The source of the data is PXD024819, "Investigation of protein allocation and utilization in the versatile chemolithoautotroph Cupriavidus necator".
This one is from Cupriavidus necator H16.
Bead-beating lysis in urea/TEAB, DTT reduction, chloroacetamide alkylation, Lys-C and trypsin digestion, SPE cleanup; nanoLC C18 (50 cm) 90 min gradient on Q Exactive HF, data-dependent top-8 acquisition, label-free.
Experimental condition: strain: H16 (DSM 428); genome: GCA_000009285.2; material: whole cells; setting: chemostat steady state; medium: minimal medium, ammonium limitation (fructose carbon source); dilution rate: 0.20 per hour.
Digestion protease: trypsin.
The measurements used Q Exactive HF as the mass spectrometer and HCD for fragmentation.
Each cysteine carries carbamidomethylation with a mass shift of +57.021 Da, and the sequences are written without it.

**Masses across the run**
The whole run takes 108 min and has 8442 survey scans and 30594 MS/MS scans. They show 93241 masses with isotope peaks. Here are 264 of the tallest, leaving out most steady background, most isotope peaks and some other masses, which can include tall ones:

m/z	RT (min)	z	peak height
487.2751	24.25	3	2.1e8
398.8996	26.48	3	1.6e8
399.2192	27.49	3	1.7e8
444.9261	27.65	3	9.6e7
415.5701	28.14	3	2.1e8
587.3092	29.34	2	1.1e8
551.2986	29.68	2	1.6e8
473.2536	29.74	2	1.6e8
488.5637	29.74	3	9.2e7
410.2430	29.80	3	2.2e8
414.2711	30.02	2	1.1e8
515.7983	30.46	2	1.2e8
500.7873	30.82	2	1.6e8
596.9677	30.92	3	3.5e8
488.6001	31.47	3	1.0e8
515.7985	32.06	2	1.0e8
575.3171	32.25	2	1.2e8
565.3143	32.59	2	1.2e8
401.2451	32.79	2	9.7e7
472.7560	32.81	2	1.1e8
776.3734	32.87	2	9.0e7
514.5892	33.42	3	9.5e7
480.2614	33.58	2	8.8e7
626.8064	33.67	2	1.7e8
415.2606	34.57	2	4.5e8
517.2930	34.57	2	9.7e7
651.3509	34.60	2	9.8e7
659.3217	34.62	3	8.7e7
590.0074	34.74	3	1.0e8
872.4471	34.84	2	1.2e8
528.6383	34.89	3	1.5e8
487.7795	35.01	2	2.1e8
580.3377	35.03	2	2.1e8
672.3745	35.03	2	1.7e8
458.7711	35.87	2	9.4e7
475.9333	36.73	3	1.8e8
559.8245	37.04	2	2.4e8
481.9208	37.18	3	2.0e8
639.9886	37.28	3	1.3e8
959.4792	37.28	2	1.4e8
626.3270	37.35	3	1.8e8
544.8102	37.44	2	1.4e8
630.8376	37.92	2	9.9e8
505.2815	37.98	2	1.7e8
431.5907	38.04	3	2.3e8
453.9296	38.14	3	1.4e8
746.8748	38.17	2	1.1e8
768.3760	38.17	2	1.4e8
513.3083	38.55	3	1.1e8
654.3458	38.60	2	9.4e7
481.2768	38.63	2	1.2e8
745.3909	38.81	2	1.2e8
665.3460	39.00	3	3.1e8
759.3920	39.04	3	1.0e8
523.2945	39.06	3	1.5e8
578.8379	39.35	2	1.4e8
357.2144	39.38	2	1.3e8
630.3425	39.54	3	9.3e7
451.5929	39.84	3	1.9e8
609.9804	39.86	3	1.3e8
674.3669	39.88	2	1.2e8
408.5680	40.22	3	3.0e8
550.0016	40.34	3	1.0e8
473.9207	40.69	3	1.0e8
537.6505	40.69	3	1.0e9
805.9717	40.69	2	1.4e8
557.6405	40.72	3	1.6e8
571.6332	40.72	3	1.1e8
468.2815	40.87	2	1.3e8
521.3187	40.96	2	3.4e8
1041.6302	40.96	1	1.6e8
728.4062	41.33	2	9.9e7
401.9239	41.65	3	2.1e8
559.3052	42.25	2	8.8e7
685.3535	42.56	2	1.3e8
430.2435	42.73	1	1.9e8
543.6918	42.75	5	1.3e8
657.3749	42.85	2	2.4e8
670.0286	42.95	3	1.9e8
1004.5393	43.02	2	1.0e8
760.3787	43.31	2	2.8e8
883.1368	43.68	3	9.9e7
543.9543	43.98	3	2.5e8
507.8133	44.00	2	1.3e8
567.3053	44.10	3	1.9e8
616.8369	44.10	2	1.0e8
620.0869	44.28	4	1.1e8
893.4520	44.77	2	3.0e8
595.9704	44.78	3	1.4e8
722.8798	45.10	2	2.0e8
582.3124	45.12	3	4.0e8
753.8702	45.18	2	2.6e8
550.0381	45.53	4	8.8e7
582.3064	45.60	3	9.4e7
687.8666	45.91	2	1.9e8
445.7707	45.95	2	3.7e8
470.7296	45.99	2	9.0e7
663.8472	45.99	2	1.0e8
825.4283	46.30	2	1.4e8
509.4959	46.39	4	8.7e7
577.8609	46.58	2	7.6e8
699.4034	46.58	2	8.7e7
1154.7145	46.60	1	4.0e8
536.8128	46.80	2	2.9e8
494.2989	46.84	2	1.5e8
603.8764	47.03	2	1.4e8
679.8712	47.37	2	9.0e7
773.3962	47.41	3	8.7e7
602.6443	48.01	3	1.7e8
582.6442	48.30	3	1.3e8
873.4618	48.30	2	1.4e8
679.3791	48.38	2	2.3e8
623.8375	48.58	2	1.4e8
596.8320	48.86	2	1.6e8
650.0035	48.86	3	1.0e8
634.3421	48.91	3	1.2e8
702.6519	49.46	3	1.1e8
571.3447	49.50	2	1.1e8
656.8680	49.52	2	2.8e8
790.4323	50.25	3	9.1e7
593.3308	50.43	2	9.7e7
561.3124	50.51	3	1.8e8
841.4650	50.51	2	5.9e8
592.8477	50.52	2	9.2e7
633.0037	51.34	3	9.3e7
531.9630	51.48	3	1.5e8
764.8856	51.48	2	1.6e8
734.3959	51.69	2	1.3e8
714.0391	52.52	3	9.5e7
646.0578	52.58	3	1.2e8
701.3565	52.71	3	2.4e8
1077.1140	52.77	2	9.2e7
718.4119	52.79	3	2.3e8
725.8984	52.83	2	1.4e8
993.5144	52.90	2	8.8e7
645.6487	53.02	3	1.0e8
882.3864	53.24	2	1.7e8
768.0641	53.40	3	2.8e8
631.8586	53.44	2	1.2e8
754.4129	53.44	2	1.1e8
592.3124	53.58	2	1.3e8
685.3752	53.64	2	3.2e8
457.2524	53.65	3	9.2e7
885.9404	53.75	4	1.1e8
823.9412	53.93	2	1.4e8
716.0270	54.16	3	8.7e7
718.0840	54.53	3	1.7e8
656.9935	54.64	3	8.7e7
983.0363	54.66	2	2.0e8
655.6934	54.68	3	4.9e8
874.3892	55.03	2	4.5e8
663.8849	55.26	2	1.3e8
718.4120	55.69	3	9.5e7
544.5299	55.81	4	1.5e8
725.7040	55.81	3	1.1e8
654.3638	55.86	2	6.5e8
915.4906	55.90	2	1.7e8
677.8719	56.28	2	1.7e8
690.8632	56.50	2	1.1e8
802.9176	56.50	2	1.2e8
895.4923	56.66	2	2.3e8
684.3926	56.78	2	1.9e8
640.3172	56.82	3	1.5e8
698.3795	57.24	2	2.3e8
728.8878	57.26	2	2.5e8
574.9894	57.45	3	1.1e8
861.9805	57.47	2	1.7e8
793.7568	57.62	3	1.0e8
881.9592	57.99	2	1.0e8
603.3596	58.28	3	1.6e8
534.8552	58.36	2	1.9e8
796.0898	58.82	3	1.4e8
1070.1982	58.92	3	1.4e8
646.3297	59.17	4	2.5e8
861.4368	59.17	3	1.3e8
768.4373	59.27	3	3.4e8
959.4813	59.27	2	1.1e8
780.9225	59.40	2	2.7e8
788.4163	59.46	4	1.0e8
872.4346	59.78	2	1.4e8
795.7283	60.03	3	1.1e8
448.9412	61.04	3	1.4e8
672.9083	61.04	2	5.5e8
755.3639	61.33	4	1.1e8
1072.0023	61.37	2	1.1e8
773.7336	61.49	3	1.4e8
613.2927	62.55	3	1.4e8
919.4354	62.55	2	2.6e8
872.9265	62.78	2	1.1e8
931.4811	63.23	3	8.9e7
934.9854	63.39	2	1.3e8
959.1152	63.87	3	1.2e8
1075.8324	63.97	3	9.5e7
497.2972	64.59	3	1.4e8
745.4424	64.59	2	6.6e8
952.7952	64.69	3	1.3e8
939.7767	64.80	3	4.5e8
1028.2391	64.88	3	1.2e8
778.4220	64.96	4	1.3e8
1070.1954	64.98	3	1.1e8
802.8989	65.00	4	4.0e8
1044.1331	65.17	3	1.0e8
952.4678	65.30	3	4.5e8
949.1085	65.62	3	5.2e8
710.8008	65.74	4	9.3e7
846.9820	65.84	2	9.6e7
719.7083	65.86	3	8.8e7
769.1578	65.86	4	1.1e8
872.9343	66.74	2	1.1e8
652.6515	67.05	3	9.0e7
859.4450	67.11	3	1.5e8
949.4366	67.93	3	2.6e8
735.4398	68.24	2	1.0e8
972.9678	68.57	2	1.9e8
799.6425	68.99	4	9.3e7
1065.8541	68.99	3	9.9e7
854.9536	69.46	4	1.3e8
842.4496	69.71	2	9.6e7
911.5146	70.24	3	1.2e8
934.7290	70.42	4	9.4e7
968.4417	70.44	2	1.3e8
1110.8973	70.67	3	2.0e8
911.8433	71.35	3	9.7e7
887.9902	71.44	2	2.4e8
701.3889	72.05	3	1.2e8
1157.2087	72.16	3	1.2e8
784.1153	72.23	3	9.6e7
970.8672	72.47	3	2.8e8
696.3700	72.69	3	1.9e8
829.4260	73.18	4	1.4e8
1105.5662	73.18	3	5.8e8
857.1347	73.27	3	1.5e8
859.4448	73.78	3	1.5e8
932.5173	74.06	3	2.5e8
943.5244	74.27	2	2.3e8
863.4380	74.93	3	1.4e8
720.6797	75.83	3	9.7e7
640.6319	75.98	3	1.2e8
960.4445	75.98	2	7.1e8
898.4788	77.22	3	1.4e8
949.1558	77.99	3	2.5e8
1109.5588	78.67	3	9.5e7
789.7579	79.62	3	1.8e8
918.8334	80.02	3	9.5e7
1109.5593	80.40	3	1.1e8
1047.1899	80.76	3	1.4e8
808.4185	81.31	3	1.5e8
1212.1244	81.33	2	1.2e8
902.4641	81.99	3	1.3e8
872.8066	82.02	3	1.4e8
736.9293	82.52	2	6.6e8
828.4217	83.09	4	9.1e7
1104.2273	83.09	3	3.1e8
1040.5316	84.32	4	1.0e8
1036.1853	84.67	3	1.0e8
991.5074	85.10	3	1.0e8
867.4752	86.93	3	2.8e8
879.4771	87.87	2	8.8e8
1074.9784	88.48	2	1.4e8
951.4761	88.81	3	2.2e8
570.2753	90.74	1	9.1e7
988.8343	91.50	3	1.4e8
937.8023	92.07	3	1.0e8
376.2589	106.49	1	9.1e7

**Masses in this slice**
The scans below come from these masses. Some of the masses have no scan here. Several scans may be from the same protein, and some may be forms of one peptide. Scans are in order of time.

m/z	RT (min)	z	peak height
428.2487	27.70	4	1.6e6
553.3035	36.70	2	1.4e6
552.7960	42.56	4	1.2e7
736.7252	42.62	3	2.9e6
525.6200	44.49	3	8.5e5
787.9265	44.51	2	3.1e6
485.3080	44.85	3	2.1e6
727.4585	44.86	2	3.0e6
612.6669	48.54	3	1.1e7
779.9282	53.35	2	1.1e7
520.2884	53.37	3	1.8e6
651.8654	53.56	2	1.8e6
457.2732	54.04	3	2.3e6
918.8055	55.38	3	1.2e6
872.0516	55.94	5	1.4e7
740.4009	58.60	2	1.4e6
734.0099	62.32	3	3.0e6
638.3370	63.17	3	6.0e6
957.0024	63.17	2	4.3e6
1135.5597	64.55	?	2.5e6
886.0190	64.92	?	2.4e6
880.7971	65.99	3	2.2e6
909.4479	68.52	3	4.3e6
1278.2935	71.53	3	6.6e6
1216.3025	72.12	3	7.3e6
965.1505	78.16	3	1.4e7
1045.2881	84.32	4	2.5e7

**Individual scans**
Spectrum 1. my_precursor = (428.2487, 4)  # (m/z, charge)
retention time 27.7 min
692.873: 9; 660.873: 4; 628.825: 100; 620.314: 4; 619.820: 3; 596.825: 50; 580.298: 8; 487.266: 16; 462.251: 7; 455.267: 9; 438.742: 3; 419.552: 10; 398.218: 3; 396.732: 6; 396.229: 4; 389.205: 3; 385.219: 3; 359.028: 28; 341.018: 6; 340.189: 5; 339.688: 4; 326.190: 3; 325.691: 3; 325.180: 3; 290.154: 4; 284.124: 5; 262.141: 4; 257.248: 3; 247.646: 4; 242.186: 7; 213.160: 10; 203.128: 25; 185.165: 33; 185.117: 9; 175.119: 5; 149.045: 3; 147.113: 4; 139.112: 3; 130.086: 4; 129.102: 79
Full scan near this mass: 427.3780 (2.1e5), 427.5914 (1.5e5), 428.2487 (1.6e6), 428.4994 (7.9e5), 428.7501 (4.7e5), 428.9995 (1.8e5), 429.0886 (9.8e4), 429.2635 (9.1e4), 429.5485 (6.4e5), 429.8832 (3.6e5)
Candidate: IVLKPGEPVEVAM(ox)RR (very high)
Protein: Small ribosomal subunit protein bS21 (rpsU, Q0K8I8)
Marked peaks:
692.873: 9 "y12 2+"; 660.873: 4 "y12-CH4SO 2+"; 628.825: 100 "y11 2+"; 620.314: 4 "y11-NH3 2+"; 619.820: 3 "y11-H2O 2+"; 596.825: 50 "y11-CH4SO 2+"; 580.298: 8 "y10 2+"; 487.266: 16 "y8 2+"; 462.251: 7 "y12 3+"; 455.267: 9 "y8-CH4SO 2+"; 438.742: 3 "y7 2+"; 419.552: 10 "y11 3+"; 398.218: 3 "?"; 396.732: 6 "?"; 396.229: 4 "?"; 389.205: 3 "y6 2+"; 385.219: 3 "?"; 359.028: 28 "?"; 341.018: 6 "?"; 340.189: 5 "?"; 339.688: 4 "?"; 326.190: 3 "?"; 325.691: 3 "?"; 325.180: 3 "y8 3+"; 290.154: 4 "?"; 284.124: 5 "int. PGE"; 262.141: 4 "?"; 257.248: 3 "?"; 247.646: 4 "?"; 242.186: 7 "int. LK"; 213.160: 10 "b2"; 203.128: 25 "?"; 185.165: 33 "a2"; 185.117: 9 "?"; 175.119: 5 "y1"; 149.045: 3 "?"; 147.113: 4 "?"; 139.112: 3 "?"; 130.086: 4 "?"; 129.102: 79 "?"

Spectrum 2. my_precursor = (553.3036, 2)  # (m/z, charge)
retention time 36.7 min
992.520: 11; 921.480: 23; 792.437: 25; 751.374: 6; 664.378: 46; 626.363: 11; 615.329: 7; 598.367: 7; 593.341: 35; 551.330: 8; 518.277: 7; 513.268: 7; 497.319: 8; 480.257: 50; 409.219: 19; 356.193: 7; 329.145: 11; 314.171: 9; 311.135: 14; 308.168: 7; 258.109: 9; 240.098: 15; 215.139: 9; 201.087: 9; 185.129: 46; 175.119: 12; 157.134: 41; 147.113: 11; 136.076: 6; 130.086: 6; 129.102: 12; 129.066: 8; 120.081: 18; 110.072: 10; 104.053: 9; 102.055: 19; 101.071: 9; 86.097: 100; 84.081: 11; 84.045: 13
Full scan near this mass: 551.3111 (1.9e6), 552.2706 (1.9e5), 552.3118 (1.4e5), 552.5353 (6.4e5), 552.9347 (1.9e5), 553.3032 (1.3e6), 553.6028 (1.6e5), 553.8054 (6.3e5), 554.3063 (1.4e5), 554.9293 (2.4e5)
Candidate: LAEQAIASFR (very high)
Protein: DUF541 domain-containing protein (H16_A2977, Q0K7G8)
Marked peaks:
992.520: 11 "y9"; 921.480: 23 "y8"; 792.437: 25 "y7"; 751.374: 6 "?"; 664.378: 46 "y6"; 626.363: 11 "?"; 615.329: 7 "?"; 598.367: 7 "?"; 593.341: 35 "y5"; 551.330: 8 "?"; 518.277: 7 "?"; 513.268: 7 "b5"; 497.319: 8 "?"; 480.257: 50 "y4"; 409.219: 19 "y3"; 356.193: 7 "?"; 329.145: 11 "int. AEQ"; 314.171: 9 "b3"; 311.135: 14 "int. AEQ-H2O"; 308.168: 7 "?"; 258.109: 9 "int. EQ"; 240.098: 15 "int. EQ-H2O"; 215.139: 9 "?"; 201.087: 9 "int. AE"; 185.129: 46 "b2"; 175.119: 12 "y1"; 157.134: 41 "a2"; 147.113: 11 "?"; 136.076: 6 "?"; 130.086: 6 "?"; 129.102: 12 "?"; 129.066: 8 "?"; 120.081: 18 "imm(F)"; 110.072: 10 "?"; 104.053: 9 "?"; 102.055: 19 "imm(E)"; 101.071: 9 "imm(Q)"; 86.097: 100 "imm(L/I)"; 84.081: 11 "?"; 84.045: 13 "imm(E-H2O)"

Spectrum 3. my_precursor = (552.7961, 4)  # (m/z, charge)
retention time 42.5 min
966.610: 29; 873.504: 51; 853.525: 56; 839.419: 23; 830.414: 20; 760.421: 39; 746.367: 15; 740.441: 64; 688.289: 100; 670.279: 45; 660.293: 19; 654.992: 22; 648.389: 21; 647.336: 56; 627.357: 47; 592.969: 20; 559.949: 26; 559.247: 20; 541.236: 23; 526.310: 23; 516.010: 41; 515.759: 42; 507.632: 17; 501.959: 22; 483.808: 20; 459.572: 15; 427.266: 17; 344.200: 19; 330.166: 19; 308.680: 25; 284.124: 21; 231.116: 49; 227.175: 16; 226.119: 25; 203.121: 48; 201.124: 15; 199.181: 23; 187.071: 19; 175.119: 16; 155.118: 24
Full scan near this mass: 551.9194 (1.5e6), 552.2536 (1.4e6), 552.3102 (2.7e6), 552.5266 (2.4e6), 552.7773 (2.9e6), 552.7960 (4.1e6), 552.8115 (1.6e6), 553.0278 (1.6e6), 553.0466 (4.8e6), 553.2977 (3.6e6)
Candidate: ESREGEPQTDIIILTHITR (very high)
Protein: Homoserine dehydrogenase (thrA, Q0K9F8)
Marked peaks:
966.610: 29 "y8"; 873.504: 51 "?"; 853.525: 56 "y7"; 839.419: 23 "?"; 830.414: 20 "?"; 760.421: 39 "?"; 746.367: 15 "?"; 740.441: 64 "y6"; 688.289: 100 "b6"; 670.279: 45 "b6-H2O"; 660.293: 19 "a6"; 654.992: 22 "?"; 648.389: 21 "y11 2+"; 647.336: 56 "?"; 627.357: 47 "y5"; 592.969: 20 "?"; 559.949: 26 "?"; 559.247: 20 "b5"; 541.236: 23 "b5-H2O"; 526.310: 23 "y4"; 516.010: 41 "?"; 515.759: 42 "?"; 507.632: 17 "y13 3+"; 501.959: 22 "?"; 483.808: 20 "y8 2+"; 459.572: 15 "?"; 427.266: 17 "y7 2+"; 344.200: 19 "?"; 330.166: 19 "int. TDI"; 308.680: 25 "?"; 284.124: 21 "int. GEP"; 231.116: 49 "?"; 227.175: 16 "int. II"; 226.119: 25 "int. PQ"; 203.121: 48 "?"; 201.124: 15 "?"; 199.181: 23 "int. II-CO"; 187.071: 19 "int. EG"; 175.119: 16 "y1"; 155.118: 24 "?"

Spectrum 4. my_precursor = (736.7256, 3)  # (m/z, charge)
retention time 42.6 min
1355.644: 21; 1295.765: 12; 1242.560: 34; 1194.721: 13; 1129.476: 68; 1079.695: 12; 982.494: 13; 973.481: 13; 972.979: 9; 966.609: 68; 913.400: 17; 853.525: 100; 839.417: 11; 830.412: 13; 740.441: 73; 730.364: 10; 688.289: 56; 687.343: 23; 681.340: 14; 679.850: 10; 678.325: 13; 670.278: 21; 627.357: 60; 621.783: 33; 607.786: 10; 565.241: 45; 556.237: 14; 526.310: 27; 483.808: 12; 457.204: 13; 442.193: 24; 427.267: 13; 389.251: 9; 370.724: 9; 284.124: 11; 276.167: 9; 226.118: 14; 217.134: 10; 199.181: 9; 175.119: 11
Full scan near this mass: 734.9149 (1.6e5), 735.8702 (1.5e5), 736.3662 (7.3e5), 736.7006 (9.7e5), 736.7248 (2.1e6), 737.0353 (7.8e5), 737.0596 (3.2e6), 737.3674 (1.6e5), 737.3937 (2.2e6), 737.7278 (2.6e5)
The same neutral mass as scan 3, in a different charge state and at about the same time. Recurring here: that scan's y1, y4, y5, y6, y7, y7 2+, y8 and y8 2+.
Candidate: ESREGEPQTDIIILTHITR (very high)
Protein: Homoserine dehydrogenase (thrA, Q0K9F8)
Marked peaks:
1355.644: 21 "b12"; 1295.765: 12 "y11"; 1242.560: 34 "b11"; 1194.721: 13 "y10"; 1129.476: 68 "b10"; 1079.695: 12 "y9"; 982.494: 13 "?"; 973.481: 13 "?"; 972.979: 9 "?"; 966.609: 68 "y8"; 913.400: 17 "b8"; 853.525: 100 "y7"; 839.417: 11 "?"; 830.412: 13 "?"; 740.441: 73 "y6"; 730.364: 10 "?"; 688.289: 56 "b6"; 687.343: 23 "?"; 681.340: 14 "?"; 679.850: 10 "?"; 678.325: 13 "b12 2+"; 670.278: 21 "b6-H2O"; 627.357: 60 "y5"; 621.783: 33 "b11 2+"; 607.786: 10 "?"; 565.241: 45 "b10 2+"; 556.237: 14 "b10-H2O 2+"; 526.310: 27 "y4"; 483.808: 12 "y8 2+"; 457.204: 13 "b8 2+"; 442.193: 24 "int. PQTD"; 427.267: 13 "y7 2+"; 389.251: 9 "y3"; 370.724: 9 "y6 2+"; 284.124: 11 "int. GEP"; 276.167: 9 "y2"; 226.118: 14 "int. PQ"; 217.134: 10 "?"; 199.181: 9 "?"; 175.119: 11 "y1"

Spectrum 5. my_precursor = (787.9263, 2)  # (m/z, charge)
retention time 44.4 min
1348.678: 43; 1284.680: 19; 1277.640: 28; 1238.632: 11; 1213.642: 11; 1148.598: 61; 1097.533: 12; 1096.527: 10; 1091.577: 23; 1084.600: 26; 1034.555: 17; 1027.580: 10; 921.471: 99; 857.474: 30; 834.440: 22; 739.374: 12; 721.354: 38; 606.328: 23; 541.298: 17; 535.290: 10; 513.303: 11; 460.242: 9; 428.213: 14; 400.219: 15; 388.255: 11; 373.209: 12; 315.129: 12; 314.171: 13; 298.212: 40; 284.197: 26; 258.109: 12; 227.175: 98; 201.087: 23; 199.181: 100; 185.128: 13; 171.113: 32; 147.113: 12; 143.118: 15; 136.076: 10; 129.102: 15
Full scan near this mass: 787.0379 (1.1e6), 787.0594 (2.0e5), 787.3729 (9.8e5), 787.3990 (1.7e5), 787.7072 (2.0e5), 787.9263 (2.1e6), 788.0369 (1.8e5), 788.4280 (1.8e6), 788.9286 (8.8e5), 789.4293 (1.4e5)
Candidate: ILAEGGISIDAM(ox)LQK (very high)
Protein: Homoserine dehydrogenase (thrA, Q0K9F8)
Marked peaks:
1348.678: 43 "y13"; 1284.680: 19 "y13-CH4SO"; 1277.640: 28 "y12"; 1238.632: 11 "?"; 1213.642: 11 "y12-CH4SO"; 1148.598: 61 "y11"; 1097.533: 12 "?"; 1096.527: 10 "?"; 1091.577: 23 "y10"; 1084.600: 26 "y11-CH4SO"; 1034.555: 17 "y9"; 1027.580: 10 "y10-CH4SO"; 921.471: 99 "y8"; 857.474: 30 "y8-CH4SO"; 834.440: 22 "y7"; 739.374: 12 "?"; 721.354: 38 "y6"; 606.328: 23 "y5"; 541.298: 17 "b6"; 535.290: 10 "y4"; 513.303: 11 "a6"; 460.242: 9 "?"; 428.213: 14 "?"; 400.219: 15 "?"; 388.255: 11 "y3"; 373.209: 12 "?"; 315.129: 12 "int. AEGG"; 314.171: 13 "int. LAE"; 298.212: 40 "b3"; 284.197: 26 "?"; 258.109: 12 "int. AEG"; 227.175: 98 "b2"; 201.087: 23 "int. AE"; 199.181: 100 "a2"; 185.128: 13 "int. LA"; 171.113: 32 "?"; 147.113: 12 "y1"; 143.118: 15 "?"; 136.076: 10 "?"; 129.102: 15 "y1-H2O"
Probably mixed in: VALMASSEGGMDIEEVAAHSPEK (3+, m/z 786.70): 171.113 is b2, 284.197 is b3, 373.209 is y3, 460.242 is y4, 739.374 is y7, 1096.527 is y10

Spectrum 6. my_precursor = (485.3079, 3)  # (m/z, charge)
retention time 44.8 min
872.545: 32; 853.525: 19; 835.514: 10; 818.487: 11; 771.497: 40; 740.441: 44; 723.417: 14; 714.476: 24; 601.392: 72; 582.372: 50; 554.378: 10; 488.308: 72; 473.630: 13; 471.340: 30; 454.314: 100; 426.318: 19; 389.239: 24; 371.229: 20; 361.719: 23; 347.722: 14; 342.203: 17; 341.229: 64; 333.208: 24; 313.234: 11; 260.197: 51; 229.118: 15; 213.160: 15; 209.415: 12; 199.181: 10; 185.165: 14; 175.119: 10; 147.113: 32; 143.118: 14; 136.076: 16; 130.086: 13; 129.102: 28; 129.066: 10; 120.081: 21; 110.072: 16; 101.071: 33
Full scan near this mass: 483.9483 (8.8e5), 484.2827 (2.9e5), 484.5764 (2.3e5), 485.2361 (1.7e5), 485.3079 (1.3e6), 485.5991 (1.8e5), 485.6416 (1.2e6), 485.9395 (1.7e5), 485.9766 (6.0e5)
Candidate: RAILQTGLIVELK (very high)
Protein: Small ribosomal subunit protein bS21 (rpsU, Q0K8I8)
Marked peaks:
872.545: 32 "y8"; 853.525: 19 "b8"; 835.514: 10 "b8-H2O"; 818.487: 11 "?"; 771.497: 40 "y7"; 740.441: 44 "b7"; 723.417: 14 "b7-NH3"; 714.476: 24 "y6"; 601.392: 72 "y5"; 582.372: 50 "b5"; 554.378: 10 "a5"; 488.308: 72 "y4"; 473.630: 13 "?"; 471.340: 30 "?"; 454.314: 100 "b4"; 426.318: 19 "a4"; 389.239: 24 "y3"; 371.229: 20 "y3-H2O"; 361.719: 23 "b7-H2O 2+"; 347.722: 14 "?"; 342.203: 17 "int. IVE"; 341.229: 64 "b3"; 333.208: 24 "b6-H2O 2+"; 313.234: 11 "a3"; 260.197: 51 "y2"; 229.118: 15 "int. VE"; 213.160: 15 "int. IV"; 209.415: 12 "?"; 199.181: 10 "?"; 185.165: 14 "int. IV-CO"; 175.119: 10 "?"; 147.113: 32 "y1"; 143.118: 14 "?"; 136.076: 16 "?"; 130.086: 13 "y1-NH3"; 129.102: 28 "y1-H2O"; 129.066: 10 "?"; 120.081: 21 "?"; 110.072: 16 "?"; 101.071: 33 "imm(Q)"

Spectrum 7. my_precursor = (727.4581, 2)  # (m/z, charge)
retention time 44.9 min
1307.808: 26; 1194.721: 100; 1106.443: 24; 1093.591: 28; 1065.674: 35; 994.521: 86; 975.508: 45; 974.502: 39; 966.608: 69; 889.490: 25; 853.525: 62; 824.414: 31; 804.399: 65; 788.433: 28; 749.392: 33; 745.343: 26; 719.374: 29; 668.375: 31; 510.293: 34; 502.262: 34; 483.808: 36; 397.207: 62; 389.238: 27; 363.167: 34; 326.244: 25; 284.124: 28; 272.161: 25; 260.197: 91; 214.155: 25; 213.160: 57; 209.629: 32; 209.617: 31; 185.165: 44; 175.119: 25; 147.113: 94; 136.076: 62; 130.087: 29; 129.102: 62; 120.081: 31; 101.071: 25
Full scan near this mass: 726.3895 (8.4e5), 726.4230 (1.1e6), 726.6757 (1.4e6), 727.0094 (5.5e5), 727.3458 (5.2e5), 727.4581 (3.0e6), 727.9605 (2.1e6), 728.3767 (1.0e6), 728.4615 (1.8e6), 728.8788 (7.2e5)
Same neutral mass as scan 6, in a different charge state and at about the same time. The peaks in common include scan 6's b8, y1, y2 and y3.
Candidate: RAILQTGLIVELK (high)
Protein: Small ribosomal subunit protein bS21 (rpsU, Q0K8I8)
Marked peaks:
1307.808: 26 "b12"; 1194.721: 100 "b11"; 1106.443: 24 "?"; 1093.591: 28 "?"; 1065.674: 35 "b10"; 994.521: 86 "?"; 975.508: 45 "?"; 974.502: 39 "?"; 966.608: 69 "b9"; 889.490: 25 "?"; 853.525: 62 "b8"; 824.414: 31 "?"; 804.399: 65 "?"; 788.433: 28 "?"; 749.392: 33 "?"; 745.343: 26 "?"; 719.374: 29 "?"; 668.375: 31 "?"; 510.293: 34 "?"; 502.262: 34 "?"; 483.808: 36 "b9 2+"; 397.207: 62 "?"; 389.238: 27 "y3"; 363.167: 34 "?"; 326.244: 25 "int. LIV"; 284.124: 28 "?"; 272.161: 25 "int. TGL"; 260.197: 91 "y2"; 214.155: 25 "?"; 213.160: 57 "?"; 209.629: 32 "?"; 209.617: 31 "?"; 185.165: 44 "?"; 175.119: 25 "?"; 147.113: 94 "y1"; 136.076: 62 "?"; 130.087: 29 "y1-NH3"; 129.102: 62 "y1-H2O"; 120.081: 31 "?"; 101.071: 25 "imm(Q)"

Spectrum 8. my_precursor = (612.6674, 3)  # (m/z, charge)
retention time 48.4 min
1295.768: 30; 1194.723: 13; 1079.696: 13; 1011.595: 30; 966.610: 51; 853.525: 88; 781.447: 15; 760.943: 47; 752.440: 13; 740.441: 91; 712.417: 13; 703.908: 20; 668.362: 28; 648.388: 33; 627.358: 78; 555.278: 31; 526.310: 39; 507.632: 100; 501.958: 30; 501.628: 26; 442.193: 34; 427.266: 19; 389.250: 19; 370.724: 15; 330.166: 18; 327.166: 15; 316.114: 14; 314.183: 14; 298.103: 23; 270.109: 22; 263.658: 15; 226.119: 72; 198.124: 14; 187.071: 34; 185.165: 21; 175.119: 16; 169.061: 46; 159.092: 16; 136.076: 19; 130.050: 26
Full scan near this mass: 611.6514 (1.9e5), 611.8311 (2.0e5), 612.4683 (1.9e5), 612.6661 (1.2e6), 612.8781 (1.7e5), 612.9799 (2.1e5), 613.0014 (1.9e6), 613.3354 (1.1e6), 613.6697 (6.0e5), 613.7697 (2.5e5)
Compared with scan 4, the neutral mass is about 372.17 Da lighter. The peaks in common include scan 4's y6, y6 2+, y7, y7 2+, y8, y9, y10 and y11. Moved by the same mass: scan 4's b6 to 316.114 (b3 here).
Candidate: EGEPQTDIIILTHITR (very high)
Protein: Homoserine dehydrogenase (thrA, Q0K9F8)
Marked peaks:
1295.768: 30 "y11"; 1194.723: 13 "y10"; 1079.696: 13 "y9"; 1011.595: 30 "?"; 966.610: 51 "y8"; 853.525: 88 "y7"; 781.447: 15 "?"; 760.943: 47 "y13 2+"; 752.440: 13 "?"; 740.441: 91 "y6"; 712.417: 13 "y12 2+"; 703.908: 20 "y12-NH3 2+"; 668.362: 28 "int. PQTDII"; 648.388: 33 "y11 2+"; 627.358: 78 "y5"; 555.278: 31 "int. PQTDI"; 526.310: 39 "y4"; 507.632: 100 "y13 3+"; 501.958: 30 "?"; 501.628: 26 "?"; 442.193: 34 "int. PQTD"; 427.266: 19 "y7 2+"; 389.250: 19 "y3"; 370.724: 15 "y6 2+"; 330.166: 18 "int. TDI"; 327.166: 15 "int. PQT"; 316.114: 14 "b3"; 314.183: 14 "y5 2+"; 298.103: 23 "b3-H2O"; 270.109: 22 "?"; 263.658: 15 "y4 2+"; 226.119: 72 "int. PQ"; 198.124: 14 "int. PQ-CO"; 187.071: 34 "b2"; 185.165: 21 "?"; 175.119: 16 "y1"; 169.061: 46 "b2-H2O"; 159.092: 16 "?"; 136.076: 19 "?"; 130.050: 26 "?"

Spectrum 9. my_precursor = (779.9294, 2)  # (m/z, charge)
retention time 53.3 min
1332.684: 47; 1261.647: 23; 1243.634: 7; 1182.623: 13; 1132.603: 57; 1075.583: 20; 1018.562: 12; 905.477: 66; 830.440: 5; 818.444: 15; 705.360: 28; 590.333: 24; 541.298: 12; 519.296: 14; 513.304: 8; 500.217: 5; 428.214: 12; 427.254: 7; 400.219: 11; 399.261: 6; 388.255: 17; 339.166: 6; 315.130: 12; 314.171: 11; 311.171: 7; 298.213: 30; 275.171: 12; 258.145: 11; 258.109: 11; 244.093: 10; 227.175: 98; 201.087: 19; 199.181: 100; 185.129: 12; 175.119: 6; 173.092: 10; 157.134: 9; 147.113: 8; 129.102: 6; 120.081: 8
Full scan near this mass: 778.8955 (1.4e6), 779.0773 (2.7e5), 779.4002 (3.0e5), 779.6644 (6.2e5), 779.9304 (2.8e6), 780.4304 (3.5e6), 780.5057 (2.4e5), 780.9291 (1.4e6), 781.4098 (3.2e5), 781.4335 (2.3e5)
Relative to scan 5, this peptide measures about 15.99 Da lighter. The peaks in common include scan 5's b2, b3, b6, y1 and y3. Moved by the same mass: scan 5's y4 to 519.296, y5 to 590.333, y6 to 705.360, y7 to 818.444, y8 to 905.477.
Candidate: ILAEGGISIDAMLQK (very high)
Protein: Homoserine dehydrogenase (thrA, Q0K9F8)
Marked peaks:
1332.684: 47 "y13"; 1261.647: 23 "y12"; 1243.634: 7 "y12-H2O"; 1182.623: 13 "?"; 1132.603: 57 "y11"; 1075.583: 20 "y10"; 1018.562: 12 "y9"; 905.477: 66 "y8"; 830.440: 5 "?"; 818.444: 15 "y7"; 705.360: 28 "y6"; 590.333: 24 "y5"; 541.298: 12 "b6"; 519.296: 14 "y4"; 513.304: 8 "a6"; 500.217: 5 "?"; 428.214: 12 "?"; 427.254: 7 "b4"; 400.219: 11 "?"; 399.261: 6 "a4"; 388.255: 17 "y3"; 339.166: 6 "?"; 315.130: 12 "int. AEGG"; 314.171: 11 "int. LAE"; 311.171: 7 "?"; 298.213: 30 "b3"; 275.171: 12 "y2"; 258.145: 11 "y2-NH3"; 258.109: 11 "int. AEG"; 244.093: 10 "int. EGG"; 227.175: 98 "b2"; 201.087: 19 "int. AE"; 199.181: 100 "a2"; 185.129: 12 "int. LA"; 175.119: 6 "?"; 173.092: 10 "int. AE-CO"; 157.134: 9 "int. LA-CO"; 147.113: 8 "y1"; 129.102: 6 "y1-H2O"; 120.081: 8 "?"

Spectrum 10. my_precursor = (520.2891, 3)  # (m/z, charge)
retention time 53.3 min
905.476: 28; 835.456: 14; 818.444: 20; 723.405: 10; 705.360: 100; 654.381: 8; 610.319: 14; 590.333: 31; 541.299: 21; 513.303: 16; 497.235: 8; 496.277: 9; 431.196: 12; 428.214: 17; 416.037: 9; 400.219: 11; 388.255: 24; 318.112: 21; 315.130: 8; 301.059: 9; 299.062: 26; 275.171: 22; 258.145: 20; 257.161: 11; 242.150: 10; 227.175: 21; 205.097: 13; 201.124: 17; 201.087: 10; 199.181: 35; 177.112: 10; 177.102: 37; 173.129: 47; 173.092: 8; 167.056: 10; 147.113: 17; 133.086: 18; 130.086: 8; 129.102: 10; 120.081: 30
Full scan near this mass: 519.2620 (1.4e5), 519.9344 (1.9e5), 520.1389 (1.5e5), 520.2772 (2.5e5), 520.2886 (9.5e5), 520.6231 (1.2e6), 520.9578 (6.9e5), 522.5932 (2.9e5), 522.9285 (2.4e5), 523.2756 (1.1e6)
The same neutral mass as scan 9, at another charge and at about the same time. The peaks in common include that scan's b6, y1, y2, y3, y5, y6, y7 and y8.
Candidate: ILAEGGISIDAMLQK (very high)
Protein: Homoserine dehydrogenase (thrA, Q0K9F8)
Marked peaks:
905.476: 28 "y8"; 835.456: 14 "?"; 818.444: 20 "y7"; 723.405: 10 "b8-H2O"; 705.360: 100 "y6"; 654.381: 8 "b7"; 610.319: 14 "?"; 590.333: 31 "y5"; 541.299: 21 "b6"; 513.303: 16 "a6"; 497.235: 8 "?"; 496.277: 9 "?"; 431.196: 12 "int. IDAM"; 428.214: 17 "?"; 416.037: 9 "?"; 400.219: 11 "?"; 388.255: 24 "y3"; 318.112: 21 "int. DAM"; 315.130: 8 "int. AEGG"; 301.059: 9 "?"; 299.062: 26 "?"; 275.171: 22 "y2"; 258.145: 20 "y2-NH3"; 257.161: 11 "y2-H2O"; 242.150: 10 "int. LQ"; 227.175: 21 "b2"; 205.097: 13 "?"; 201.124: 17 "int. IS"; 201.087: 10 "int. AE"; 199.181: 35 "a2"; 177.112: 10 "?"; 177.102: 37 "?"; 173.129: 47 "int. IS-CO"; 173.092: 8 "int. AE-CO"; 167.056: 10 "?"; 147.113: 17 "y1"; 133.086: 18 "?"; 130.086: 8 "y1-NH3"; 129.102: 10 "y1-H2O"; 120.081: 30 "?"

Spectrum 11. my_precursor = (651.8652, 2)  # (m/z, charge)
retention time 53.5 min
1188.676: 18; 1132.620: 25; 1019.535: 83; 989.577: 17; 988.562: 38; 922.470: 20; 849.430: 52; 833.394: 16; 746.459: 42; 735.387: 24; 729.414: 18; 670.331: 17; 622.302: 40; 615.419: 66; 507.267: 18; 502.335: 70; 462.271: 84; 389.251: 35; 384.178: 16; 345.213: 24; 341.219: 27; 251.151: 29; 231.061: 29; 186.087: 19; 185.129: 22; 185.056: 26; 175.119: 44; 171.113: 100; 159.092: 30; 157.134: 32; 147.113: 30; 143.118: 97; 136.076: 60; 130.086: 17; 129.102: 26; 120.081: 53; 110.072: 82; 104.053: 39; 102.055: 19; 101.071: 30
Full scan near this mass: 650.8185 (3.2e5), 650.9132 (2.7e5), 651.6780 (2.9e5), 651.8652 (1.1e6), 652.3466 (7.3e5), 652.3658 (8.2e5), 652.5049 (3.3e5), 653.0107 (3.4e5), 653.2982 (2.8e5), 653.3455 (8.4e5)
Candidate: AVIGLNLCPFAK (very high)
Protein: DUF1415 domain-containing protein (H16_A0974, Q0KD04)
Marked peaks:
1188.676: 18 "?"; 1132.620: 25 "y10"; 1019.535: 83 "y9"; 989.577: 17 "?"; 988.562: 38 "?"; 922.470: 20 "?"; 849.430: 52 "y7"; 833.394: 16 "?"; 746.459: 42 "?"; 735.387: 24 "y6"; 729.414: 18 "?"; 670.331: 17 "?"; 622.302: 40 "y5"; 615.419: 66 "?"; 507.267: 18 "?"; 502.335: 70 "?"; 462.271: 84 "y4"; 389.251: 35 "?"; 384.178: 16 "?"; 345.213: 24 "?"; 341.219: 27 "b4"; 251.151: 29 "?"; 231.061: 29 "?"; 186.087: 19 "?"; 185.129: 22 "?"; 185.056: 26 "?"; 175.119: 44 "?"; 171.113: 100 "b2"; 159.092: 30 "?"; 157.134: 32 "?"; 147.113: 30 "y1"; 143.118: 97 "a2"; 136.076: 60 "?"; 130.086: 17 "y1-NH3"; 129.102: 26 "y1-H2O"; 120.081: 53 "imm(F)"; 110.072: 82 "?"; 104.053: 39 "?"; 102.055: 19 "?"; 101.071: 30 "?"

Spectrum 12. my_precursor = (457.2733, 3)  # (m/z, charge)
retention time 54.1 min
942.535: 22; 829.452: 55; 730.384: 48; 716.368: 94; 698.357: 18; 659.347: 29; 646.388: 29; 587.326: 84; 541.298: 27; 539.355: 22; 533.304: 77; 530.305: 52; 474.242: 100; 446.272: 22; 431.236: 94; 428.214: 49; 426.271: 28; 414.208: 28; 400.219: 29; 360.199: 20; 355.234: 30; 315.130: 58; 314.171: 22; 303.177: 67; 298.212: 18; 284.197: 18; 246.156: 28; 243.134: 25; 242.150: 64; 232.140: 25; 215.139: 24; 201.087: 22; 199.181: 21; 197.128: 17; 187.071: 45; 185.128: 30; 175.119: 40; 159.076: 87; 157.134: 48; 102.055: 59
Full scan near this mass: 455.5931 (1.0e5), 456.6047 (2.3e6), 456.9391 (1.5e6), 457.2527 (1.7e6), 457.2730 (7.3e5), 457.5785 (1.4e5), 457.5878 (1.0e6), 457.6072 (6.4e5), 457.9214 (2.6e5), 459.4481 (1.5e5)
Candidate: IEALPTVLSAVTR (high)
Protein: Homoserine dehydrogenase (thrA, Q0K9F8)
Marked peaks:
942.535: 22 "?"; 829.452: 55 "?"; 730.384: 48 "?"; 716.368: 94 "?"; 698.357: 18 "?"; 659.347: 29 "?"; 646.388: 29 "y6"; 587.326: 84 "?"; 541.298: 27 "?"; 539.355: 22 "?"; 533.304: 77 "y5"; 530.305: 52 "?"; 474.242: 100 "?"; 446.272: 22 "y4"; 431.236: 94 "?"; 428.214: 49 "?"; 426.271: 28 "?"; 414.208: 28 "?"; 400.219: 29 "?"; 360.199: 20 "?"; 355.234: 30 "?"; 315.130: 58 "?"; 314.171: 22 "b3"; 303.177: 67 "?"; 298.212: 18 "?"; 284.197: 18 "?"; 246.156: 28 "?"; 243.134: 25 "b2"; 242.150: 64 "?"; 232.140: 25 "?"; 215.139: 24 "a2"; 201.087: 22 "?"; 199.181: 21 "?"; 197.128: 17 "?"; 187.071: 45 "?"; 185.128: 30 "?"; 175.119: 40 "y1"; 159.076: 87 "?"; 157.134: 48 "?"; 102.055: 59 "imm(E)"
Probably mixed in: DAAGILLEINNAR (3+, m/z 457.25): 187.071 is b2, 246.156 is y2, 315.130 is b4, 360.199 is y3, 428.214 is b5, 474.242 is y4, 541.298 is b6, 587.326 is y5, 716.368 is y6, 829.452 is y7, 942.535 is y8

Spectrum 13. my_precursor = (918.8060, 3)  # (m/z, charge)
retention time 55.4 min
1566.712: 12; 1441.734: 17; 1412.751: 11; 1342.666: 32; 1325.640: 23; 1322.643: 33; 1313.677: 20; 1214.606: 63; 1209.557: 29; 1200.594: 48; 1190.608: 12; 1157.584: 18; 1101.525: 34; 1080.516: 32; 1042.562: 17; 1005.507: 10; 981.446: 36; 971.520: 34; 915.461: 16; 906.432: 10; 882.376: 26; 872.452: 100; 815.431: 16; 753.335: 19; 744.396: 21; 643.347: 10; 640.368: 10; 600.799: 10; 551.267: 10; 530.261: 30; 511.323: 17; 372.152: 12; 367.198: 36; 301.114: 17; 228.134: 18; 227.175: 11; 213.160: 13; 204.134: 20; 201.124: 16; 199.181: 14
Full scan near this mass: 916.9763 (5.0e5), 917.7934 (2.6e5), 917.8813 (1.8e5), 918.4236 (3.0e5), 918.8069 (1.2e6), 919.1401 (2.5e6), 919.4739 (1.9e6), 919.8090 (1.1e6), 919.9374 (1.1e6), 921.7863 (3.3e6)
Candidate: LIANVEGAM(ox)N(deam)AVLVQGDAVGATLYYGK (high)
Protein: Homoserine dehydrogenase (thrA, Q0K9F8)
Marked peaks:
1566.712: 12 "?"; 1441.734: 17 "y14"; 1412.751: 11 "b14"; 1342.666: 32 "y13"; 1325.640: 23 "y13-NH3"; 1322.643: 33 "?"; 1313.677: 20 "b13"; 1214.606: 63 "y12"; 1209.557: 29 "?"; 1200.594: 48 "b12"; 1190.608: 12 "?"; 1157.584: 18 "y11"; 1101.525: 34 "b11"; 1080.516: 32 "?"; 1042.562: 17 "y10"; 1005.507: 10 "?"; 981.446: 36 "?"; 971.520: 34 "y9"; 915.461: 16 "b9"; 906.432: 10 "?"; 882.376: 26 "?"; 872.452: 100 "y8"; 815.431: 16 "y7"; 753.335: 19 "?"; 744.396: 21 "y6"; 643.347: 10 "y5"; 640.368: 10 "b6"; 600.799: 10 "?"; 551.267: 10 "?"; 530.261: 30 "y4"; 511.323: 17 "b5"; 372.152: 12 "int. QGDA"; 367.198: 36 "y3"; 301.114: 17 "int. QGD"; 228.134: 18 "int. VQ"; 227.175: 11 "b2"; 213.160: 13 "int. VL"; 204.134: 20 "y2"; 201.124: 16 "?"; 199.181: 14 "a2"

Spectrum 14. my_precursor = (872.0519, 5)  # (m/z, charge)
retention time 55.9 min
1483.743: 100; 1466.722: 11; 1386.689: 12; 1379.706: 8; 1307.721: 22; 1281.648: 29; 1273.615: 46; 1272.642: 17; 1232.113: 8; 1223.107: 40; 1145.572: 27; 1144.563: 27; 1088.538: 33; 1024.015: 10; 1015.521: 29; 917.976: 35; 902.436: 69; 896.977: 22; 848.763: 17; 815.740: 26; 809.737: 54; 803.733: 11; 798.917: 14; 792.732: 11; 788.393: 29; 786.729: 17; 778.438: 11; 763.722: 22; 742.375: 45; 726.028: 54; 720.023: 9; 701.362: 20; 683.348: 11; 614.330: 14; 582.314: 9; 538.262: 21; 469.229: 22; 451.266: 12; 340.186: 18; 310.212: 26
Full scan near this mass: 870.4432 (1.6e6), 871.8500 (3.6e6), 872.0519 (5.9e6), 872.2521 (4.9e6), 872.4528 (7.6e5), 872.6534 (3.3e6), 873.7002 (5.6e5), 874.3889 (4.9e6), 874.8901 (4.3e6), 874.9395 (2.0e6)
Candidate: LHTADPNHRVPHLAFQPDELSSVPVLPIEEINSSYYLR via the M+2 peak (very high)
Protein: Homoserine dehydrogenase (thrA, Q0K9F8)
Marked peaks:
1483.743: 100 "y12"; 1466.722: 11 "y12-NH3"; 1386.689: 12 "y11"; 1379.706: 8 "b25 2+"; 1307.721: 22 "?"; 1281.648: 29 "b23 2+"; 1273.615: 46 "y10"; 1272.642: 17 "b23-H2O 2+"; 1232.113: 8 "b22 2+"; 1223.107: 40 "b22-H2O 2+"; 1145.572: 27 "y9 isotope"; 1144.563: 27 "y9"; 1088.538: 33 "b19 2+"; 1024.015: 10 "b18 2+"; 1015.521: 29 "y8"; 917.976: 35 "b16 2+"; 902.436: 69 "y7"; 896.977: 22 "y15 2+"; 848.763: 17 "?"; 815.740: 26 "?"; 809.737: 54 "?"; 803.733: 11 "?"; 798.917: 14 "y13 2+"; 792.732: 11 "b21 3+"; 788.393: 29 "y6"; 786.729: 17 "?"; 778.438: 11 "?"; 763.722: 22 "b20 3+"; 742.375: 45 "y12 2+"; 726.028: 54 "b19 3+"; 720.023: 9 "?"; 701.362: 20 "y5"; 683.348: 11 "y5-H2O"; 614.330: 14 "y4"; 582.314: 9 "int. PIEEI"; 538.262: 21 "b5"; 469.229: 22 "int. PIEE"; 451.266: 12 "y3"; 340.186: 18 "int. PIE"; 310.212: 26 "int. PVL"

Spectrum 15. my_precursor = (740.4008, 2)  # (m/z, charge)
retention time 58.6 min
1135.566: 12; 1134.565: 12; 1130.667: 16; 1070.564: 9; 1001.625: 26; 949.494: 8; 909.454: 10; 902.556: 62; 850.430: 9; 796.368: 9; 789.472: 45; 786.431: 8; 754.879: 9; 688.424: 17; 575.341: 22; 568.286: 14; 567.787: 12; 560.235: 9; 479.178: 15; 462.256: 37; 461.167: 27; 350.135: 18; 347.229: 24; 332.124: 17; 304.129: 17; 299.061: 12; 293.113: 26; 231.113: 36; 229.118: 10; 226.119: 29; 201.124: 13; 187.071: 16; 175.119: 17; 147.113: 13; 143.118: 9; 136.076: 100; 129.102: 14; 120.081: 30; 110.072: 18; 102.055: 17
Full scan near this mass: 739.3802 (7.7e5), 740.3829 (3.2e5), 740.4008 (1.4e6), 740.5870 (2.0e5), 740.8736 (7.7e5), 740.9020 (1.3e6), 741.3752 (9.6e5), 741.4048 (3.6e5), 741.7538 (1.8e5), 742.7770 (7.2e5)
Candidate: EGYEVLTLLN(deam)SLK (very high)
Protein: Uncharacterized protein (PHG166, Q7WXG8)
Marked peaks:
1135.566: 12 "?"; 1134.565: 12 "?"; 1130.667: 16 "y10"; 1070.564: 9 "?"; 1001.625: 26 "y9"; 949.494: 8 "?"; 909.454: 10 "?"; 902.556: 62 "y8"; 850.430: 9 "?"; 796.368: 9 "?"; 789.472: 45 "y7"; 786.431: 8 "?"; 754.879: 9 "?"; 688.424: 17 "y6"; 575.341: 22 "y5"; 568.286: 14 "?"; 567.787: 12 "?"; 560.235: 9 "b5-H2O"; 479.178: 15 "b4"; 462.256: 37 "y4"; 461.167: 27 "b4-H2O"; 350.135: 18 "b3"; 347.229: 24 "y3"; 332.124: 17 "b3-H2O"; 304.129: 17 "?"; 299.061: 12 "?"; 293.113: 26 "int. YE"; 231.113: 36 "?"; 229.118: 10 "int. EV"; 226.119: 29 "?"; 201.124: 13 "int. SL"; 187.071: 16 "b2"; 175.119: 17 "?"; 147.113: 13 "y1"; 143.118: 9 "?"; 136.076: 100 "imm(Y)"; 129.102: 14 "y1-H2O"; 120.081: 30 "?"; 110.072: 18 "?"; 102.055: 17 "a1"

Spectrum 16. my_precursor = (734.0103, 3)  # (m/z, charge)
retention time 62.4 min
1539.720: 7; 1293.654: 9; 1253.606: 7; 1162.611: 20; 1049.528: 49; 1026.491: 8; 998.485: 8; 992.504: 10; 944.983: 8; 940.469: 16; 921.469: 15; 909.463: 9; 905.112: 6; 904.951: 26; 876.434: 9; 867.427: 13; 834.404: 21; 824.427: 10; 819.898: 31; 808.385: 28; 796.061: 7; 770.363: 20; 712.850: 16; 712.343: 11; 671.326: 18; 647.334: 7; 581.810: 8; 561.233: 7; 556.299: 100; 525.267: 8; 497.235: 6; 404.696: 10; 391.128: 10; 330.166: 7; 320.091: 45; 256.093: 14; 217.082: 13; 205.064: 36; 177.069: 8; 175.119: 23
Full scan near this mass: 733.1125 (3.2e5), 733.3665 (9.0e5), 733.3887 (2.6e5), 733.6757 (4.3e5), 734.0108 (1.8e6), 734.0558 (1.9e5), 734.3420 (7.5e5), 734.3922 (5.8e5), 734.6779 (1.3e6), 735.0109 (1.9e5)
Candidate: none found

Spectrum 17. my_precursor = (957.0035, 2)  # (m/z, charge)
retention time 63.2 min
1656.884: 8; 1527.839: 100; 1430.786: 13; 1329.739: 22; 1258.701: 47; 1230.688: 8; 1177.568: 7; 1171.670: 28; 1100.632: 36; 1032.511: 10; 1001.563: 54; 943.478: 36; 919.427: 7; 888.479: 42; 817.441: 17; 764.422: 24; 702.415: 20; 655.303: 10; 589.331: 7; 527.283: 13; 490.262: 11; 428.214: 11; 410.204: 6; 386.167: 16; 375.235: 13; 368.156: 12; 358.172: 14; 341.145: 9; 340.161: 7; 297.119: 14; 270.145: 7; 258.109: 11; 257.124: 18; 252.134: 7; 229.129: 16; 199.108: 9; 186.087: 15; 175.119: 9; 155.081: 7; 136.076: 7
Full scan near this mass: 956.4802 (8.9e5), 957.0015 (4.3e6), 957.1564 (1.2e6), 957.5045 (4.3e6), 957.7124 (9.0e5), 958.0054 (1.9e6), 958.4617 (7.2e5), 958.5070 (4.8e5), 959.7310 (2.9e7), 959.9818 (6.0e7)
Candidate: GAGAEPTASAVIADLVDVTR (very high)
Protein: Homoserine dehydrogenase (thrA, Q0K9F8)
Marked peaks:
1656.884: 8 "y16"; 1527.839: 100 "y15"; 1430.786: 13 "y14"; 1329.739: 22 "y13"; 1258.701: 47 "y12"; 1230.688: 8 "?"; 1177.568: 7 "?"; 1171.670: 28 "y11"; 1100.632: 36 "y10"; 1032.511: 10 "?"; 1001.563: 54 "y9"; 943.478: 36 "?"; 919.427: 7 "?"; 888.479: 42 "y8"; 817.441: 17 "y7"; 764.422: 24 "y15 2+"; 702.415: 20 "y6"; 655.303: 10 "b8"; 589.331: 7 "y5"; 527.283: 13 "int. PTASAV"; 490.262: 11 "y4"; 428.214: 11 "int. PTASA"; 410.204: 6 "?"; 386.167: 16 "b5"; 375.235: 13 "y3"; 368.156: 12 "b5-H2O"; 358.172: 14 "a5"; 341.145: 9 "?"; 340.161: 7 "?"; 297.119: 14 "?"; 270.145: 7 "int. PTA"; 258.109: 11 "int. GAE"; 257.124: 18 "b4"; 252.134: 7 "int. PTA-H2O"; 229.129: 16 "a4"; 199.108: 9 "int. PT"; 186.087: 15 "b3"; 175.119: 9 "y1"; 155.081: 7 "?"; 136.076: 7 "?"

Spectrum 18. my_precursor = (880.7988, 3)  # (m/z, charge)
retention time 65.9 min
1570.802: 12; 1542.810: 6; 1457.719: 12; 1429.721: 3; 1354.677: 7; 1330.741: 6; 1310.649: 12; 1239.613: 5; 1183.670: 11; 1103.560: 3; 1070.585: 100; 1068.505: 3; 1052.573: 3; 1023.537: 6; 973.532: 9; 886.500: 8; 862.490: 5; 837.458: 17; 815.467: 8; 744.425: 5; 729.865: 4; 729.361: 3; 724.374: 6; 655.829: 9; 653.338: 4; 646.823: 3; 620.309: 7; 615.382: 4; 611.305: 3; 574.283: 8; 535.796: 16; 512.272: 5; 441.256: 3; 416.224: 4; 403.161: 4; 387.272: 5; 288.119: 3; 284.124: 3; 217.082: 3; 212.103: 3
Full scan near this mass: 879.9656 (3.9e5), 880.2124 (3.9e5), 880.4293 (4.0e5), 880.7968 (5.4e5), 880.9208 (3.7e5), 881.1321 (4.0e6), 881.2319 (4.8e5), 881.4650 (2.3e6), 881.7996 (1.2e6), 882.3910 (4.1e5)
Candidate: GRINPDALWTDAFLPSAAELDVLR (very high)
Protein: Thiamine pyrimidine synthase (H16_A0467, Q0KEF4)
Marked peaks:
1570.802: 12 "b14"; 1542.810: 6 "a14"; 1457.719: 12 "b13"; 1429.721: 3 "a13"; 1354.677: 7 "?"; 1330.741: 6 "y12"; 1310.649: 12 "b12"; 1239.613: 5 "b11"; 1183.670: 11 "y11"; 1103.560: 3 "?"; 1070.585: 100 "y10"; 1068.505: 3 "?"; 1052.573: 3 "y10-H2O"; 1023.537: 6 "b9"; 973.532: 9 "y9"; 886.500: 8 "y8"; 862.490: 5 "?"; 837.458: 17 "b8"; 815.467: 8 "y7"; 744.425: 5 "y6"; 729.865: 4 "b13 2+ isotope"; 729.361: 3 "b13 2+"; 724.374: 6 "b7"; 655.829: 9 "b12 2+"; 653.338: 4 "b6"; 646.823: 3 "b12-H2O 2+"; 620.309: 7 "b11 2+"; 615.382: 4 "y5"; 611.305: 3 "b11-H2O 2+"; 574.283: 8 "?"; 535.796: 16 "y10 2+"; 512.272: 5 "b9 2+"; 441.256: 3 "b4"; 416.224: 4 "?"; 403.161: 4 "int. WTD"; 387.272: 5 "y3"; 288.119: 3 "int. TDA"; 284.124: 3 "int. PDA"; 217.082: 3 "int. TD"; 212.103: 3 "int. NP"

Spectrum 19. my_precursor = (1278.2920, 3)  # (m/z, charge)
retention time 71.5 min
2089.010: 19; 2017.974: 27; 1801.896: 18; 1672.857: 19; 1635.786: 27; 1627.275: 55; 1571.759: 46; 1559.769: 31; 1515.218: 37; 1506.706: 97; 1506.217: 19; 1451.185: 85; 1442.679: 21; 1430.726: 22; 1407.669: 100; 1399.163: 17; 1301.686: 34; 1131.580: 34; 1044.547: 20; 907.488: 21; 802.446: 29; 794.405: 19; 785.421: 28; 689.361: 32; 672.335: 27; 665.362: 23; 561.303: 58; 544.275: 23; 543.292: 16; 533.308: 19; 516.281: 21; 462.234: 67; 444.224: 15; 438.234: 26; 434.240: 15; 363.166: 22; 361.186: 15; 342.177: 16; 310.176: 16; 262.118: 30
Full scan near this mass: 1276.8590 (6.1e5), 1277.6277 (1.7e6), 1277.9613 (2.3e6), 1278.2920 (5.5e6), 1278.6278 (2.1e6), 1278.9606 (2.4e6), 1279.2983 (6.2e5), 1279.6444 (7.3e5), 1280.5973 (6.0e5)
Candidate: no peptide assigned

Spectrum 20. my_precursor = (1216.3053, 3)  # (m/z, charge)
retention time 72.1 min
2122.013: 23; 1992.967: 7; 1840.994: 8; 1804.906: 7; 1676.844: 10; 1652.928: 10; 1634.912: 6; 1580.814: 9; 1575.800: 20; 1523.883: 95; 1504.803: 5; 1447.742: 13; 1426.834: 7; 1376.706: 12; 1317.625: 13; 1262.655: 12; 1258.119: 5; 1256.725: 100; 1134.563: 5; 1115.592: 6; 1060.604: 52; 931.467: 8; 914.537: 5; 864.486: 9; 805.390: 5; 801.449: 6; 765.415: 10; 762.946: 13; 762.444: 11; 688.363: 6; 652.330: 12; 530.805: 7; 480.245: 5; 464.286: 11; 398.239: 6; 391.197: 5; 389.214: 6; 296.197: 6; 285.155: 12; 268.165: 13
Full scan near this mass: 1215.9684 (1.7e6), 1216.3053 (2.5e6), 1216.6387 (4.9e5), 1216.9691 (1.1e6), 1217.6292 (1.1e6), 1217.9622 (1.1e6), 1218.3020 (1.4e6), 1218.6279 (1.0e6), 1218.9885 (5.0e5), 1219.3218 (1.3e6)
Candidate: no peptide assigned

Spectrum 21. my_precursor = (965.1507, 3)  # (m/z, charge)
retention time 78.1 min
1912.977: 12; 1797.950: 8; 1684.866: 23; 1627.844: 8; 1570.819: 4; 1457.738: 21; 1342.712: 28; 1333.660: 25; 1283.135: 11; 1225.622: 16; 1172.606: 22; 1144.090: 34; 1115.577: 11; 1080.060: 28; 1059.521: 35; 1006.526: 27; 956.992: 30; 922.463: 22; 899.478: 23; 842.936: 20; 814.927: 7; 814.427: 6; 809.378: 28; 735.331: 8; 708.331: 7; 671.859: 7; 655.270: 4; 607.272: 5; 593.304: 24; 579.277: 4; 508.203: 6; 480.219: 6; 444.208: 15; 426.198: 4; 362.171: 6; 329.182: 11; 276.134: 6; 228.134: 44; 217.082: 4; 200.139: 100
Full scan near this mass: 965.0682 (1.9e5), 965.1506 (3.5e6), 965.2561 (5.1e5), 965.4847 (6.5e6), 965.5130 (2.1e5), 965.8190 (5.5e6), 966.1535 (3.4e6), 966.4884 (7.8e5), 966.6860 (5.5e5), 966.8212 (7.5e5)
Candidate: none found

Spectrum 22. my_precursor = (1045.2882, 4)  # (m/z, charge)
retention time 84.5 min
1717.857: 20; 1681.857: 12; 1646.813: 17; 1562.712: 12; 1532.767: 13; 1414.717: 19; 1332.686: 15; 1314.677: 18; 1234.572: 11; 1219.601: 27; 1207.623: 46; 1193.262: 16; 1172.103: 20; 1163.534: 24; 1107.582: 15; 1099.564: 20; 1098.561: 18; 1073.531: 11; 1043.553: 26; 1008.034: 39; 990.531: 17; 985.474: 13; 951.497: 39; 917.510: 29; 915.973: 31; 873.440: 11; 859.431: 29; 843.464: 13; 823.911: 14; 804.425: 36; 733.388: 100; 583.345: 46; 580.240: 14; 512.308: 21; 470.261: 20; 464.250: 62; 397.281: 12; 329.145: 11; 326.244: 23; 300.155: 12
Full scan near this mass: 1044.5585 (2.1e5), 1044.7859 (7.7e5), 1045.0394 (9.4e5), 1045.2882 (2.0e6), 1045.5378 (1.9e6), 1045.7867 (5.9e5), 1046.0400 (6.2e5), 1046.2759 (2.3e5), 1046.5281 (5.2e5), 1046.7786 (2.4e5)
Candidate: none found

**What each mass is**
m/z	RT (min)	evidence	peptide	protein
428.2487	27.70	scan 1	IVLKPGEPVEVAM(ox)RR	rpsU
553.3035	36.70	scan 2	LAEQAIASFR	DUF541 domain-containing protein (Q0K7G8)
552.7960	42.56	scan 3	ESREGEPQTDIIILTHITR	thrA
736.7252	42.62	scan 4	ESREGEPQTDIIILTHITR	thrA
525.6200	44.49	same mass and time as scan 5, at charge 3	ILAEGGISIDAM(ox)LQK	thrA
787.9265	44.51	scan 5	ILAEGGISIDAM(ox)LQK	thrA
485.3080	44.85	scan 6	RAILQTGLIVELK	rpsU
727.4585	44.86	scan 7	RAILQTGLIVELK	rpsU
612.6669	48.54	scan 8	EGEPQTDIIILTHITR	thrA
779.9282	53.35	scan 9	ILAEGGISIDAMLQK	thrA
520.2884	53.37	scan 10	ILAEGGISIDAMLQK	thrA
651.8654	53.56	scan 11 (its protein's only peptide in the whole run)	AVIGLNLCPFAK	DUF1415 domain-containing protein (Q0KD04) (rests on one peptide)
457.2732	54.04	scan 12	IEALPTVLSAVTR	thrA
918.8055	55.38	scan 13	LIANVEGAM(ox)N(deam)AVLVQGDAVGATLYYGK	thrA
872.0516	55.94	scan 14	LHTADPNHRVPHLAFQPDELSSVPVLPIEEINSSYYLR via the M+2 peak	thrA
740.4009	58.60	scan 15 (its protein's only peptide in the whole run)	EGYEVLTLLN(deam)SLK	PHG166 (rests on one peptide)
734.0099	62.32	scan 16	unknown	-
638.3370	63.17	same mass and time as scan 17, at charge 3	GAGAEPTASAVIADLVDVTR	thrA
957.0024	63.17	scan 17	GAGAEPTASAVIADLVDVTR	thrA
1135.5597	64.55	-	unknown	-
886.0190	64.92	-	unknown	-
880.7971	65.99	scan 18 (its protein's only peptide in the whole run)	GRINPDALWTDAFLPSAAELDVLR	Thiamine pyrimidine synthase (Q0KEF4) (rests on one peptide)
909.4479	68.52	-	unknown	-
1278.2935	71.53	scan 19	unknown	-
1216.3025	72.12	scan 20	unknown	-
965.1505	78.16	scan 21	unknown	-
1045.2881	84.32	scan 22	unknown	-

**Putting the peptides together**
- Scans 1, 6 and 7: 2 peptides of Small ribosomal subunit protein bS21 (rpsU, Q0K8I8). These scans cover residues 4-18 and 21-33 of its 70 residues.
- Scans 3, 4, 5, 8, 9, 10, 12, 13, 14 and 17: 7 peptides of Homoserine dehydrogenase (thrA, Q0K9F8). These scans cover residues 273-357, 373-406 and 417-429 of its 436 residues.